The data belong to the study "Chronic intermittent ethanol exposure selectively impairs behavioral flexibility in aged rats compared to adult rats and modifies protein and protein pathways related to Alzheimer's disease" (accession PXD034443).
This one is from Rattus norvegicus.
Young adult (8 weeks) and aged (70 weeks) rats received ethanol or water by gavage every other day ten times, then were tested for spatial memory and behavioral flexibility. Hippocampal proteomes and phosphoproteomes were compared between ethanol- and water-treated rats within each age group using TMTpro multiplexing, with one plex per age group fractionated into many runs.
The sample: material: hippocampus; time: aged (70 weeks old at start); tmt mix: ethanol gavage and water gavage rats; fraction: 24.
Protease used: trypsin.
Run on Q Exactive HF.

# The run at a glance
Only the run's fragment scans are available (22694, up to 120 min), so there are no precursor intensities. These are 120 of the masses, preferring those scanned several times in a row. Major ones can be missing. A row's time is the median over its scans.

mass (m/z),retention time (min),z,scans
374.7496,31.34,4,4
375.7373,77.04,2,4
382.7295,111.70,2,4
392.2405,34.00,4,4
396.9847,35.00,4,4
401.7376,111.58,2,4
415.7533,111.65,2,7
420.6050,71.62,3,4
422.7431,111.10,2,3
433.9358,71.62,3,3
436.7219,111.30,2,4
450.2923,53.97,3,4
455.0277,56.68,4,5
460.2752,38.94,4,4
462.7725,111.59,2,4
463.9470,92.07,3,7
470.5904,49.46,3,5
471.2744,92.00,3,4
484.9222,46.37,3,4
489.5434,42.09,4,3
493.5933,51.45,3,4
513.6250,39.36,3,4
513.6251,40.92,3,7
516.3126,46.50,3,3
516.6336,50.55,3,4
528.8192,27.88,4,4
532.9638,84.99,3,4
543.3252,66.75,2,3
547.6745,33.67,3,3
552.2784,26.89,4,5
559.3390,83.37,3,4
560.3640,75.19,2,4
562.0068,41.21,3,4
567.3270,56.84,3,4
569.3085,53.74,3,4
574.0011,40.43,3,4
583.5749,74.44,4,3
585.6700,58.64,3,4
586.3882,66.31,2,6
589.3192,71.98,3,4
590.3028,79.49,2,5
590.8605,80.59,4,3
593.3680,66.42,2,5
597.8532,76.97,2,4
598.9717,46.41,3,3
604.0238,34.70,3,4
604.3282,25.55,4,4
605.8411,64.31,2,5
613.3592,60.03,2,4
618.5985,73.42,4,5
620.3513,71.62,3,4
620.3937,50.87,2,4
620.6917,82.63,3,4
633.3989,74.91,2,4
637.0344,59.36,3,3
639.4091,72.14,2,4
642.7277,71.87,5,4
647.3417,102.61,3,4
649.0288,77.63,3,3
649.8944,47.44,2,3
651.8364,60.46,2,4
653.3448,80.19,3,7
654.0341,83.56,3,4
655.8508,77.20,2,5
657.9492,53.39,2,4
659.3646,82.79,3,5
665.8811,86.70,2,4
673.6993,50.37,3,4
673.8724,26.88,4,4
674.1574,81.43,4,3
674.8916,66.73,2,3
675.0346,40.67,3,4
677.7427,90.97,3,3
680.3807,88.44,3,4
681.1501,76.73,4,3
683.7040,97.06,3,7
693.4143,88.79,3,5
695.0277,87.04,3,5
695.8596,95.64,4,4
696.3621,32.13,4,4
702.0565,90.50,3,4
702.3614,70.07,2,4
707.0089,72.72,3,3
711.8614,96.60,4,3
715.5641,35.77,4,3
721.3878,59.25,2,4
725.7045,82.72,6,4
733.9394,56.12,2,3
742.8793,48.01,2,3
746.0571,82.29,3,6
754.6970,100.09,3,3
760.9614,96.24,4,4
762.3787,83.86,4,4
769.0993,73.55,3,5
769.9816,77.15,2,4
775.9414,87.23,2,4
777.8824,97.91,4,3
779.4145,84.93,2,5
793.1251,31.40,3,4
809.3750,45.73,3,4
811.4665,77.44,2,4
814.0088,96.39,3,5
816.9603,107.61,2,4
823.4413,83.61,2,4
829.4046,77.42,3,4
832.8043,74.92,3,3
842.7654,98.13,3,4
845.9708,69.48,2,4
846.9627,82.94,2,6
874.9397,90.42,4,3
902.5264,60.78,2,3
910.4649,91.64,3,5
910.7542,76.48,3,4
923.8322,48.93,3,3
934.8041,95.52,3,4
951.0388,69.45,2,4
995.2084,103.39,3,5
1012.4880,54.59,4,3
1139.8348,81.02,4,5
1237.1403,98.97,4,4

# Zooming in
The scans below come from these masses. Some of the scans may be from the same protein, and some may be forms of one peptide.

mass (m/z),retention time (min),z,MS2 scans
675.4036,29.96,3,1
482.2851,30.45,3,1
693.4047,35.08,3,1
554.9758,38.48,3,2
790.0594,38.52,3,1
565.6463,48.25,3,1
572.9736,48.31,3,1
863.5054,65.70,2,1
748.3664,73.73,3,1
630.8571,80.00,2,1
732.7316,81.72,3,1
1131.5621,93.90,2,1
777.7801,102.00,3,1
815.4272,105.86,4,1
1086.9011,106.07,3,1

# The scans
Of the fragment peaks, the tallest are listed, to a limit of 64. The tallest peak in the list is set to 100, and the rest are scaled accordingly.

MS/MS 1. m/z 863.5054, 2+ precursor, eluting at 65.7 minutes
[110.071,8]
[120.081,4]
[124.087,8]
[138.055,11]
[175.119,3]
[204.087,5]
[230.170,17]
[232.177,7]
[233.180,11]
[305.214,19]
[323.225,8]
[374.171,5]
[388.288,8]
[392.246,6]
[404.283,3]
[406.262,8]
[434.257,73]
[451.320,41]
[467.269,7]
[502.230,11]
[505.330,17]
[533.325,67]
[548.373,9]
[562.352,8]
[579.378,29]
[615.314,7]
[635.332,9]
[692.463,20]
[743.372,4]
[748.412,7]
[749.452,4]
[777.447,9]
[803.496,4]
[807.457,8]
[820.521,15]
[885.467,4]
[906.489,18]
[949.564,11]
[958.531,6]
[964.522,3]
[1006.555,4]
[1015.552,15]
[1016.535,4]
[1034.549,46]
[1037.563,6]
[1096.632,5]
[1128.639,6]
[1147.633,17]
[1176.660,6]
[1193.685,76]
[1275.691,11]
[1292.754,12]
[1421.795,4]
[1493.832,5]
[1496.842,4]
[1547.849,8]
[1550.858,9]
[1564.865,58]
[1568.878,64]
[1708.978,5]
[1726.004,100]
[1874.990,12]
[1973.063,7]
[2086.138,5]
Best match: (+304.21)-EVPFEQIQK(+304.21) - 99%
Ions assigned:
Imm-F: 120.081
whole tag: 305.214
PFE internal: 374.171
a1: 406.262
b1: 434.257
y1: 451.320
PFEQ internal: 502.230
a2: 505.330
b2: 533.325
y2-NH3: 562.352
y2: 579.378
PFEQI internal: 615.314
y3: 692.463
PFEQIQ internal: 743.372
a4: 749.452
b4: 777.447
y4-NH3: 803.496
y4: 820.521
b5: 906.489
y5: 949.564
a6: 1006.555
b6-H2O: 1016.535
b6: 1034.549
y6: 1096.632
b7: 1147.633
y7-NH3: 1176.660
y7: 1193.685
b8: 1275.691
y8: 1292.754
precursor: 1726.004

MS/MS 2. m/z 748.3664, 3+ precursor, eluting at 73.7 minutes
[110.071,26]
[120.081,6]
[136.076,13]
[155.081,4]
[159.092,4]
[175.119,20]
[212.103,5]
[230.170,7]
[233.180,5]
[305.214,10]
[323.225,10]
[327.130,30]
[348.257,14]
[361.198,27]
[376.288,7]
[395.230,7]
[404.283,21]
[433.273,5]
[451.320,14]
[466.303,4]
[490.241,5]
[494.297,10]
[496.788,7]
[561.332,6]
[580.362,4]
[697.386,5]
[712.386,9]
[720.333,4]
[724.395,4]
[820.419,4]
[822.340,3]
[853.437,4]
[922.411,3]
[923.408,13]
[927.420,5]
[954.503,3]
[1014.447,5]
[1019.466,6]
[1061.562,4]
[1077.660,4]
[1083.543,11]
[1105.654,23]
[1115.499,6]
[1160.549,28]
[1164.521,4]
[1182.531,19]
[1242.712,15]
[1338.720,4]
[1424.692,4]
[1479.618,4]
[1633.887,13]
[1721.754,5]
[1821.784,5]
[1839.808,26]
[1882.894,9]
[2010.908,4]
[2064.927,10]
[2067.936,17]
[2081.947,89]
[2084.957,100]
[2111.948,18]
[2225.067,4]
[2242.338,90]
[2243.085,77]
Best match: (+304.21)-VPMNTVDFGHVTEEWR with a sodium ion in place of a proton (+21.982 Da); the site is not settled - 40%
Ions assigned:
Imm-H: 110.071
Imm-F: 120.081
Imm-W: 159.092
y1: 175.119
whole tag: 305.214
y2: 361.198
a1: 376.288
b1: 404.283
y3: 490.241
y5: 720.333
b7: 1083.543
y9: 1160.549
b10: 1424.692
y15-H2O: 1821.784
y15: 1839.808
b14: 1882.894
precursor: 2243.085

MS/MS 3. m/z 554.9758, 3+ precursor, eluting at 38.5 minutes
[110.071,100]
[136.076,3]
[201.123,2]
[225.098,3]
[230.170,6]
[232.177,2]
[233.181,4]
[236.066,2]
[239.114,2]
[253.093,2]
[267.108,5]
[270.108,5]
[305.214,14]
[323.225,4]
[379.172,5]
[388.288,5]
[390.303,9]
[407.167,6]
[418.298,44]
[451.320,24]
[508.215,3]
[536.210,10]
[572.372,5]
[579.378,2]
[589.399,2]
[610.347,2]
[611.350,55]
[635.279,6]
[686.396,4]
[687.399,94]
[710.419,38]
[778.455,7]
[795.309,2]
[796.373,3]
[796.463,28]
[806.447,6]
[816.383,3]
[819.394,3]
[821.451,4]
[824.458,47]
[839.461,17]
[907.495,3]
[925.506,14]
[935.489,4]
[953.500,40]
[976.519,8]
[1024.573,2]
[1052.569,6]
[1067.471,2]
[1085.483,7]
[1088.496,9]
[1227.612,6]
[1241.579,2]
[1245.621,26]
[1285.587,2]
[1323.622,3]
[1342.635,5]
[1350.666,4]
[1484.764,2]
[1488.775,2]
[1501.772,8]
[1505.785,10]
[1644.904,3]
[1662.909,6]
Best match: (+304.21)-LPGDHEVC(+57.02)K(+304.21) - 99%
Ions assigned:
Imm-H: 110.071
DH-CO internal: 225.098
HE-CO internal: 239.114
DH internal: 253.093
HE internal: 267.108
PGD internal: 270.108
whole tag: 305.214
a1: 390.303
PGDH internal: 407.167
b1: 418.298
y1: 451.320
PGDHE internal: 536.210
b3: 572.372
y2: 611.350
PGDHEV internal: 635.279
b4: 687.399
y3: 710.419
a5: 796.463
b5-H2O: 806.447
y4-H2O: 821.451
b5: 824.458
y4: 839.461
a6: 925.506
b6-H2O: 935.489
b6: 953.500
y5: 976.519
a7: 1024.573
b7: 1052.569
y8-H2O: 1227.612
y8: 1245.621
precursor: 1662.909

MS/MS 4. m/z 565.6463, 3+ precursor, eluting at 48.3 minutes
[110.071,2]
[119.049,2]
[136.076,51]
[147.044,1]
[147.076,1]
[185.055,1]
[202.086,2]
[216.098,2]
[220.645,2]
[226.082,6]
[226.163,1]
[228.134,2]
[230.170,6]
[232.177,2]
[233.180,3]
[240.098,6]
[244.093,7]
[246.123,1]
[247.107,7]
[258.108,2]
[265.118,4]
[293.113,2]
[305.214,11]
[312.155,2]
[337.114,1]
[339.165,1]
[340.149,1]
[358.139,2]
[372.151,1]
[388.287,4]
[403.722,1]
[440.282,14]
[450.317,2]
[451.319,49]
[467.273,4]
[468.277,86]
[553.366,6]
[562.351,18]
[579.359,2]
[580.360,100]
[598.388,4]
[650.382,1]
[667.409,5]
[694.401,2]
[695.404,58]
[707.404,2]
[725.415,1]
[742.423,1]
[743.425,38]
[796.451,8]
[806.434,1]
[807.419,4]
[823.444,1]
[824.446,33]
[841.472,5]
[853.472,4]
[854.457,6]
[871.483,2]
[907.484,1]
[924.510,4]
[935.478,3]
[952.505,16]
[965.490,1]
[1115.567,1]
Best match: (+304.21)-YINEQYEK(+304.21) - 99%
Ions assigned:
Imm-Y: 136.076
NE-CO internal: 216.098
NE-H2O internal: 226.082
y1(2+): 226.163
IN internal: 228.134
EQ-H2O internal: 240.098
NE internal: 244.093
EQ internal: 258.108
YE-CO internal: 265.118
YE internal: 293.113
whole tag: 305.214
NEQ internal: 372.151
a1: 440.282
y1: 451.319
b1: 468.277
a2: 553.366
y2-H2O: 562.351
y2: 580.360
a3: 667.409
b3: 695.404
y3-H2O: 725.415
y3: 743.425
a4: 796.451
b4-H2O: 806.434
b4-NH3: 807.419
b4: 824.446
y4-H2O: 853.472
y4-NH3: 854.457
y4: 871.483
a5: 924.510
b5-NH3: 935.478
b5: 952.505
b6: 1115.567

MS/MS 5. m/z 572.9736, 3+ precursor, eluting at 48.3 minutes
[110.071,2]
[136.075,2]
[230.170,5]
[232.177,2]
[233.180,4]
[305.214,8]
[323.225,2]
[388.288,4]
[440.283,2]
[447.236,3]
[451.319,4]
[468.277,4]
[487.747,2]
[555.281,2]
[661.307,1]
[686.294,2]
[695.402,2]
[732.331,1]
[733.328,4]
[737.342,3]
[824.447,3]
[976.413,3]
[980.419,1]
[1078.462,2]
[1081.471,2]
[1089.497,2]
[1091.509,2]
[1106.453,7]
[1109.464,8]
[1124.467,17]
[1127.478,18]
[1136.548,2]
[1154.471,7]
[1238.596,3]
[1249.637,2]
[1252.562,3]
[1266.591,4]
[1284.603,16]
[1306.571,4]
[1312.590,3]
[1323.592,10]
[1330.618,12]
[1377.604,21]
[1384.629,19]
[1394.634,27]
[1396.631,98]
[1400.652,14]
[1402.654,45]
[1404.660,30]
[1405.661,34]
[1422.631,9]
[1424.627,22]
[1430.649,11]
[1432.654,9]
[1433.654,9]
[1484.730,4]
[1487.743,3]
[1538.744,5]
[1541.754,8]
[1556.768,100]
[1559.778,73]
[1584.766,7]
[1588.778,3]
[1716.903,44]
Best match: no reliable match

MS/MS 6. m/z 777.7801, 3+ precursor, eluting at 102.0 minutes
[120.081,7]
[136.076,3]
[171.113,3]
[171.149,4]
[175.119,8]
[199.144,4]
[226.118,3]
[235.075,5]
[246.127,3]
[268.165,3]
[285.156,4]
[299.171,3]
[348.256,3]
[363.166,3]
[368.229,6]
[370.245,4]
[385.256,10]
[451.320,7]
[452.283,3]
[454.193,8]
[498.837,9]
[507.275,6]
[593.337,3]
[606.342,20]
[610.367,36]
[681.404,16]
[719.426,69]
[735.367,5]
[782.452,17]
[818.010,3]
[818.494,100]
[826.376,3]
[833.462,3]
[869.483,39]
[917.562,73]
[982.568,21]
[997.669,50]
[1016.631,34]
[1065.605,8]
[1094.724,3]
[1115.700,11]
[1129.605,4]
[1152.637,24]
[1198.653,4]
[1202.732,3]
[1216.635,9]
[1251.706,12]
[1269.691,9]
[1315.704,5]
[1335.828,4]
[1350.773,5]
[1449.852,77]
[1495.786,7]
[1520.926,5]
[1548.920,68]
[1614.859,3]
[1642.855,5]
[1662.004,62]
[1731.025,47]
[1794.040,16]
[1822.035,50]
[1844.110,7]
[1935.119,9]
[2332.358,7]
Best match: (+304.21)-SDVLVVVVSM(+15.99)LSTAPQPIR - 99%
Ions assigned:
VV-CO internal: 171.149
y1: 175.119
VV internal: 199.144
PQ internal: 226.118
SM(+15.99) internal: 235.075
y3-NH3: 368.229
y3: 385.256
b2: 507.275
y5-NH3: 593.337
b3: 606.342
y5: 610.367
y6: 681.404
b4: 719.426
y7: 782.452
b5: 818.494
y8: 869.483
b6: 917.562
y9: 982.568
b7: 1016.631
y10-CH4SO: 1065.605
b8: 1115.700
y10: 1129.605
y11-CH4SO: 1152.637
b9: 1202.732
y11: 1216.635
y12-CH4SO: 1251.706
y12: 1315.704
y13-CH4SO: 1350.773
y14-CH4SO: 1449.852
y15-CH4SO: 1548.920
y16-CH4SO: 1662.004

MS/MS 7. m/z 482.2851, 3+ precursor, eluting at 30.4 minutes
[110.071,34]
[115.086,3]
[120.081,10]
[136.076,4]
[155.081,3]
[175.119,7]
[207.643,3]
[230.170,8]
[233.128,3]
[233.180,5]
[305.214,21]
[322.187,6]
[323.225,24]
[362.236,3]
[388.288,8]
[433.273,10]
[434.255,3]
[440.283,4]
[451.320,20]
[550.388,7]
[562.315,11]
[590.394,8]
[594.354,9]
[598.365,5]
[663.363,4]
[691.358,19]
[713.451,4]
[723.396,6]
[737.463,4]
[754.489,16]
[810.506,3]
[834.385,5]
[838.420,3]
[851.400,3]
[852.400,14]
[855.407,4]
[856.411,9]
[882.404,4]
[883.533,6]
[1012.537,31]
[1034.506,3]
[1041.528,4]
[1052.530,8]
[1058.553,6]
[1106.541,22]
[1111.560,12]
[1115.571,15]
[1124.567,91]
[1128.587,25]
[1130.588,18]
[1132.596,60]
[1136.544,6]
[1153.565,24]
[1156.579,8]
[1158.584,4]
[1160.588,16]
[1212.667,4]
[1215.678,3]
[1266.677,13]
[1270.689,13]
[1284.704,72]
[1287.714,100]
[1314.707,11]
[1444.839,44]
Best match: unidentified

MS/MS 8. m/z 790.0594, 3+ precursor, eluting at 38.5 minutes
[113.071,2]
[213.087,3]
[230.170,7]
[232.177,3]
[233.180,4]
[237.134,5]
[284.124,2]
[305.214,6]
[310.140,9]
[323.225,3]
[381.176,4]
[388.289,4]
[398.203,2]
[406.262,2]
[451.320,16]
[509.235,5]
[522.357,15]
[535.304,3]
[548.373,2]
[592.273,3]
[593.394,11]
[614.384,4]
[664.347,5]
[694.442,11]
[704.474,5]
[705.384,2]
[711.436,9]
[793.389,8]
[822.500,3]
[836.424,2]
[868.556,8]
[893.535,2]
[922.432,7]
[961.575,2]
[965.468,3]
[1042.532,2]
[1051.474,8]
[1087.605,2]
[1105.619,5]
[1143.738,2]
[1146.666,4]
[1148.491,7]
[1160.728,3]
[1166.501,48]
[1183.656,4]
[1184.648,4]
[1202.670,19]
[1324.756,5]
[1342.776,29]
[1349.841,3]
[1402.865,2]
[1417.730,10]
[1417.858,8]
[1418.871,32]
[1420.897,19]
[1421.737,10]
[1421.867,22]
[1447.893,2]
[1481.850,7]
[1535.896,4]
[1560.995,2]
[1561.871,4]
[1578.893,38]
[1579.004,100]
Best match: (+304.21)-TEEEEEDPPDAQTAAK(+304.21) - 99%
Ions assigned:
PDA internal: 284.124
whole tag: 305.214
DPP internal: 310.140
PPDA internal: 381.176
b1: 406.262
y1: 451.320
PPDAQ internal: 509.235
y2: 522.357
b2: 535.304
y3: 593.394
b3: 664.347
y4: 694.442
b4: 793.389
y5: 822.500
y6: 893.535
b5: 922.432
b6: 1051.474
y8-H2O: 1087.605
y8: 1105.619
b7-H2O: 1148.491
b7: 1166.501
y9-H2O: 1184.648
y9: 1202.670

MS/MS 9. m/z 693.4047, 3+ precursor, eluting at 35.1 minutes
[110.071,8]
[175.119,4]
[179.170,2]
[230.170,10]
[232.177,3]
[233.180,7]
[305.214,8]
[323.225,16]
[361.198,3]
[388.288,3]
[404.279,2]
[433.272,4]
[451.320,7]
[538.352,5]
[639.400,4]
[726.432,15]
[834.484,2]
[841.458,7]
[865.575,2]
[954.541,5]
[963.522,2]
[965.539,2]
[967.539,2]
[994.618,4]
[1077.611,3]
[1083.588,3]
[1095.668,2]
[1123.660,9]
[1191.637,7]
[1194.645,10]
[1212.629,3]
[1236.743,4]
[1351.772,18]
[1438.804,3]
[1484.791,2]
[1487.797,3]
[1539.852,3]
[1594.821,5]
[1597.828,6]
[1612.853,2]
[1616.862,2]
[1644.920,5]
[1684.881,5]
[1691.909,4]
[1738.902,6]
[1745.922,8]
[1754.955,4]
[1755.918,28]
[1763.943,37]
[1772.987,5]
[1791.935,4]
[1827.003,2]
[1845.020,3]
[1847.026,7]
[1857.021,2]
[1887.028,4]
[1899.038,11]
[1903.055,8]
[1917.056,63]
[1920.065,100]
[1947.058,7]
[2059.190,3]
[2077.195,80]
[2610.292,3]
Best match: (+304.21)-QK(+304.21)EELDSTSK(+304.21) picked at isotope +1 - 99%
Ions assigned:
whole tag: 305.214
b1: 433.272
y1: 451.320
y2: 538.352
y3: 639.400
y4: 726.432
y5: 841.458
b2: 865.575
y6: 954.541
b3: 994.618
y7: 1083.588
a4: 1095.668
b4: 1123.660
y8: 1212.629
b5: 1236.743
b6: 1351.772
b7: 1438.804
b8: 1539.852
y9: 1644.920
precursor: 2077.195

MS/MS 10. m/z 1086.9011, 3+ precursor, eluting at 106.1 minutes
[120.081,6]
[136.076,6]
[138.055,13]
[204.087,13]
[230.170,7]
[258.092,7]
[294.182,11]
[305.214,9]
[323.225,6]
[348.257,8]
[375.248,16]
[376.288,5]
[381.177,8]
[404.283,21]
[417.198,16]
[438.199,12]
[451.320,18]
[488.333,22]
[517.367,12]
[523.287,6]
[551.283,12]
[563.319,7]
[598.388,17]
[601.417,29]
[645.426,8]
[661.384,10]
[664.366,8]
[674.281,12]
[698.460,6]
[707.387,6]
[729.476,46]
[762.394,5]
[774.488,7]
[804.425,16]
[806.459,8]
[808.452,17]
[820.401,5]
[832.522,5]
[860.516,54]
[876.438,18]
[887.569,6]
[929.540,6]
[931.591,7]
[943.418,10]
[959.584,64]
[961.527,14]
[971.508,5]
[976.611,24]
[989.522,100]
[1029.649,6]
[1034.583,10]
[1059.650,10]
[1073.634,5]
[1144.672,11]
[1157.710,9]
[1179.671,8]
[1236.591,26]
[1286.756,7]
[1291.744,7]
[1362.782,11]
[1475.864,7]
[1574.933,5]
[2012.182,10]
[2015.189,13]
Best match: (+304.21)-LNDN(+0.98)GGLPPGEGLLGTVLPPVPATPC(+57.02)PTAE - 50% or (+304.21)-LN(+0.98)DNGGLPPGEGLLGTVLPPVPATPC(+57.02)PTAE - 10%
The fragments leave the site open.
Ions assigned (best match):
PPV internal: 294.182
whole tag: 305.214
PPGE internal: 381.177
y4: 417.198
PPGEG internal: 438.199
PPGEGL internal: 551.283
PPVPAT internal: 563.319
y6: 674.281
b4: 762.394
b6: 876.438
y9: 943.418
a7: 961.527
b7-H2O: 971.508
b7: 989.522
y12: 1236.591

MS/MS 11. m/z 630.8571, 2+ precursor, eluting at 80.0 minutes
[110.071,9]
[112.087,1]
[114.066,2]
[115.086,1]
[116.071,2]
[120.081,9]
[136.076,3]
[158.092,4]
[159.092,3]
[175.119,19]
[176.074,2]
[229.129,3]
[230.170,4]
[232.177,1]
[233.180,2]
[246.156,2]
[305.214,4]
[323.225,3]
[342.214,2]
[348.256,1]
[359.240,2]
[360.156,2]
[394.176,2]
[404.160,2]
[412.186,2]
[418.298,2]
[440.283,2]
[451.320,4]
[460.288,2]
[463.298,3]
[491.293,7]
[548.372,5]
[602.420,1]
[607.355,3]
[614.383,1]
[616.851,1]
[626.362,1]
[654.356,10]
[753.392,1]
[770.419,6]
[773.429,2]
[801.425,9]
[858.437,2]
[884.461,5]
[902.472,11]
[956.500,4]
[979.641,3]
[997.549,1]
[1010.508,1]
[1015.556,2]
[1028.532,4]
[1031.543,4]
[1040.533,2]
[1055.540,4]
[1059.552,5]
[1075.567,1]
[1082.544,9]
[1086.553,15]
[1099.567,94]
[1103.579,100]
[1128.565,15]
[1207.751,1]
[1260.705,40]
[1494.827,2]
Best match: (+304.21)-WYFTLAR - 99%
Ions assigned:
Imm-R-NH3: 112.087
Imm-F: 120.081
Imm-Y: 136.076
y1-NH3: 158.092
Imm-W: 159.092
y1: 175.119
y2-NH3: 229.129
y2: 246.156
whole tag: 305.214
y3-NH3: 342.214
y3: 359.240
YFT-H2O internal: 394.176
YFT internal: 412.186
y4: 460.288
a1: 463.298
b1: 491.293
y5: 607.355
a2: 626.362
b2: 654.356
y6-NH3: 753.392
y6: 770.419
a3: 773.429
b3: 801.425
b4-H2O: 884.461
b4: 902.472
b5-H2O: 997.549
b5: 1015.556
precursor: 1260.705

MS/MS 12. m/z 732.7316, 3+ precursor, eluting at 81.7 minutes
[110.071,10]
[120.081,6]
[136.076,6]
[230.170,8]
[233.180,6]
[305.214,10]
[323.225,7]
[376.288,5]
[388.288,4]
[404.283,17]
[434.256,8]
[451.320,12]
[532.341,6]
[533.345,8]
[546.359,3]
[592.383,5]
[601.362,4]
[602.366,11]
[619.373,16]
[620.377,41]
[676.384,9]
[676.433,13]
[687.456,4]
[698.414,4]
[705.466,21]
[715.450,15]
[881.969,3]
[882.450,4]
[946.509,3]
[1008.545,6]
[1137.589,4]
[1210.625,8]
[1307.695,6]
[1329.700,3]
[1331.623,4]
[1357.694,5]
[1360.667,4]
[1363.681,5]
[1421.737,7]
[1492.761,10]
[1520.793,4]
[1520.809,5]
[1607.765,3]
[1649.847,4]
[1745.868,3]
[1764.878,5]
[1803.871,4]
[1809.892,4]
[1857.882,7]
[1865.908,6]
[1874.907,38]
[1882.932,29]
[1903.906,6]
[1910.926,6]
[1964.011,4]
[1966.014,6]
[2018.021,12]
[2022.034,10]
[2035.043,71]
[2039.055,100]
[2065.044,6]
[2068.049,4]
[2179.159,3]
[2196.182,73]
Best match: (+304.21)-ELEVNGIEFYPQK(+304.21) with a sodium ion in place of a proton (+21.982 Da); the site is not settled - 40%
Ions assigned:
Imm-F: 120.081
Imm-Y: 136.076
whole tag: 305.214
b1: 434.256
y1: 451.320
b3: 676.384
y3: 676.433
y12(2+): 881.969
b6: 946.509
y6: 1137.589
b8: 1210.625
y8: 1307.695
a9: 1329.700
b9: 1357.694
y9: 1421.737
y10: 1520.809
y11: 1649.847
b12: 1745.868
precursor: 2196.182

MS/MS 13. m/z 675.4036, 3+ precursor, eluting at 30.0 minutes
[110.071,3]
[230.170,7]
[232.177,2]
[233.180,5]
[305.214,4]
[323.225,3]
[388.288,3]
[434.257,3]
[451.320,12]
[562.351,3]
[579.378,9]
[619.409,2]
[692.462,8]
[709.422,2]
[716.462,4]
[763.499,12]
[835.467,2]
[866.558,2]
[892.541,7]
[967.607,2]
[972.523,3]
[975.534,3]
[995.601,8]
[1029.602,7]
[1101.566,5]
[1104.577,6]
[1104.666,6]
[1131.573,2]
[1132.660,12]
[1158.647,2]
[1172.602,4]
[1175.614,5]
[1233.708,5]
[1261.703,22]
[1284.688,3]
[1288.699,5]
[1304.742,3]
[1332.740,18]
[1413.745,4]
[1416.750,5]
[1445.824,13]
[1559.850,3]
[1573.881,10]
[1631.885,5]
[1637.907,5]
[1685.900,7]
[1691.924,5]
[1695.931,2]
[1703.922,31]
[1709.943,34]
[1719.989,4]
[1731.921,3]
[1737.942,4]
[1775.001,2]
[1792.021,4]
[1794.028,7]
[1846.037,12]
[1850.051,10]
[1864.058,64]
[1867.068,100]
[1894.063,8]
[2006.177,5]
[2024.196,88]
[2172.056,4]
Best match: (+304.21)-EK(+304.21)EHEALQK(+304.21) - 99%
Ions assigned:
Imm-H: 110.071
whole tag: 305.214
b1: 434.257
y1: 451.320
y2-NH3: 562.351
y2: 579.378
y3: 692.462
y4: 763.499
b2: 866.558
y5: 892.541
a3: 967.607
b3: 995.601
y6: 1029.602
a4: 1104.666
b4: 1132.660
y7: 1158.647
a5: 1233.708
b5: 1261.703
a6: 1304.742
b6: 1332.740
b7: 1445.824
b8: 1573.881
precursor: 2024.196

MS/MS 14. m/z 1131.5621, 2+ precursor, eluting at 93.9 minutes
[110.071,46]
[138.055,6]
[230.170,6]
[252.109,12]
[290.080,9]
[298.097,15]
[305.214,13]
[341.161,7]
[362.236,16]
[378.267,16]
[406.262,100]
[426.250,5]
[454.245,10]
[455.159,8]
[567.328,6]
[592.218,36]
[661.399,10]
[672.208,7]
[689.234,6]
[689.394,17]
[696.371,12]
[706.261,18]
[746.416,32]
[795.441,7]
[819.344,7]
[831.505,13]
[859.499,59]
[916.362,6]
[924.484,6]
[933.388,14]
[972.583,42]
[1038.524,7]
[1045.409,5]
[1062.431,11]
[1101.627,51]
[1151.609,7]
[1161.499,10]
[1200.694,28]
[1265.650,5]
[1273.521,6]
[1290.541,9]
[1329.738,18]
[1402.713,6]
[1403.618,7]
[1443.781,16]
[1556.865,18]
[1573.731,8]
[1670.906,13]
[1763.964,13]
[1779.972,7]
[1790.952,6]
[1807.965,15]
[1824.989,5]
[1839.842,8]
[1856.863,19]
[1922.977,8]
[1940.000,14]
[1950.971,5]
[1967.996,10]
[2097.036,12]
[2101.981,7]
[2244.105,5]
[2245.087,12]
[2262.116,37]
Best match: (+304.21)-TPWGIIEVENLNHC(+57.02)EF - 99%
Ions assigned:
Imm-H: 110.071
NH internal: 252.109
C(+57.02)E internal: 290.080
HC(+57.02) internal: 298.097
whole tag: 305.214
PWG internal: 341.161
a1: 378.267
b1: 406.262
PWGI internal: 454.245
y3: 455.159
PWGII internal: 567.328
y4: 592.218
a3: 661.399
y5-NH3: 689.234
b3: 689.394
PWGIIE internal: 696.371
y5: 706.261
b4: 746.416
y6: 819.344
a5: 831.505
b5: 859.499
y7-NH3: 916.362
y7: 933.388
b6: 972.583
y8-NH3: 1045.409
y8: 1062.431
b7: 1101.627
y9: 1161.499
b8: 1200.694
y10-NH3: 1273.521
y10: 1290.541
b9: 1329.738
y11: 1403.618
b10: 1443.781
b11: 1556.865
y13: 1573.731
b12: 1670.906
a13: 1779.972
b13-NH3: 1790.952
b13: 1807.965
y15-NH3: 1839.842
y15: 1856.863
a14: 1940.000
b14-NH3: 1950.971
b14: 1967.996
b15: 2097.036
precursor: 2262.116

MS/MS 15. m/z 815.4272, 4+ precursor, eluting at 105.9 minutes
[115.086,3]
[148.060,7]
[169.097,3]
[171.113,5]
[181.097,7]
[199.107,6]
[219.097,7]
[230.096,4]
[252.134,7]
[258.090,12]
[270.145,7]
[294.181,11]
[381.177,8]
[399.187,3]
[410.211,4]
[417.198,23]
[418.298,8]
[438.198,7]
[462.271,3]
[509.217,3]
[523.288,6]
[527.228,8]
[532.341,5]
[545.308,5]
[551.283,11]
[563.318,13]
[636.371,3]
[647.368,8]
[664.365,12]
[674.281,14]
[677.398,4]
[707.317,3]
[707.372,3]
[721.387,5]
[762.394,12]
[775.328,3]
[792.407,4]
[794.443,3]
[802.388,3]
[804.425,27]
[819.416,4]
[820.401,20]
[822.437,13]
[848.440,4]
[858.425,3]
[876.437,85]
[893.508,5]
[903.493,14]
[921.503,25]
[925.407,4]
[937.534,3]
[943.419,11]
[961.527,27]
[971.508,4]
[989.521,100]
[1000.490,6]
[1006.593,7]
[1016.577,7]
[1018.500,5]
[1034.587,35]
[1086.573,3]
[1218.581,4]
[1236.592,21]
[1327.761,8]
Best match: (+304.21)-LNDN(+0.98)GGLPPGEGLLGTVLPPVPATPC(+57.02)PTAE - 98%
Ions assigned:
y1: 148.060
PA internal: 169.097
GL internal: 171.113
TP-H2O internal: 181.097
TP internal: 199.107
y2: 219.097
PC(+57.02)-CO internal: 230.096
PPG internal: 252.134
PC(+57.02) internal: 258.090
PAT internal: 270.145
PPV internal: 294.181
PPGE internal: 381.177
y4-H2O: 399.187
y4: 417.198
b1: 418.298
PPGEG internal: 438.198
PPVPA internal: 462.271
PATPC(+57.02) internal: 527.228
b2: 532.341
PPGEGL internal: 551.283
PPVPAT internal: 563.318
b3: 647.368
y6: 674.281
b4: 762.394
y7: 775.328
b5-NH3: 802.388
b5: 819.416
a6: 848.440
b6-H2O: 858.425
b6: 876.437
y9-H2O: 925.407
y9: 943.419
a7: 961.527
b7-H2O: 971.508
b7: 989.521
b8: 1086.573
y12-H2O: 1218.581
y12: 1236.592

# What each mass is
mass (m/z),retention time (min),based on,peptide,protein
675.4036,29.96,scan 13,(+304.21)-EK(+304.21)EHEALQK(+304.21),Inpp5f
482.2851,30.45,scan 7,unassigned,-
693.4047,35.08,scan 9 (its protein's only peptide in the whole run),(+304.21)-QK(+304.21)EELDSTSK(+304.21) picked at isotope +1,Phf3 (rests on one peptide)
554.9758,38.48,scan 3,(+304.21)-LPGDHEVC(+57.02)K(+304.21),Inpp5f
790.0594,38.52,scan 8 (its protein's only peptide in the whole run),(+304.21)-TEEEEEDPPDAQTAAK(+304.21),Rgs10 (rests on one peptide)
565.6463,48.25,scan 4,(+304.21)-YINEQYEK(+304.21),Septin3
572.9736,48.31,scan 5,unassigned,-
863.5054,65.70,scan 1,(+304.21)-EVPFEQIQK(+304.21),Syt1
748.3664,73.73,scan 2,"(+304.21)-VPMNTVDFGHVTEEWR and a sodium ion in place of a proton (+21.982 Da), position not fixed by the fragments (only a guess)","Syt1, if the peptide is right"
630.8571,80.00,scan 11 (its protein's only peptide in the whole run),(+304.21)-WYFTLAR,Msmo1 (rests on one peptide)
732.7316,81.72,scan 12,(+304.21)-ELEVNGIEFYPQK(+304.21) with a sodium ion in place of a proton (+21.982 Da) (unlocalised) (only a guess),"Septin3, if the peptide is right"
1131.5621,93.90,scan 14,(+304.21)-TPWGIIEVENLNHC(+57.02)EF,Septin3
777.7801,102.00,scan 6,(+304.21)-SDVLVVVVSM(+15.99)LSTAPQPIR,Gga1
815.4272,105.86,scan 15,(+304.21)-LNDN(+0.98)GGLPPGEGLLGTVLPPVPATPC(+57.02)PTAE,Septin3
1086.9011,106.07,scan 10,(+304.21)-LNDN(+0.98)GGLPPGEGLLGTVLPPVPATPC(+57.02)PTAE (only a guess),"Septin3, if the peptide is right"

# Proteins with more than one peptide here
- Scans 3 and 13: 2 peptides of Inositol polyphosphate-5-phosphatase F (Inpp5f, A0A8I5ZLP4). These scans cover residues 87-95 and 590-598 of its 1140 residues.
- Scans 4, 14 and 15: 3 peptides of Neuronal-specific septin-3 (Septin3, Q9WU34). These scans cover residues 145-152, 282-297 and 329-358 of its 358 residues. Scans 10 and 12 may belong here too.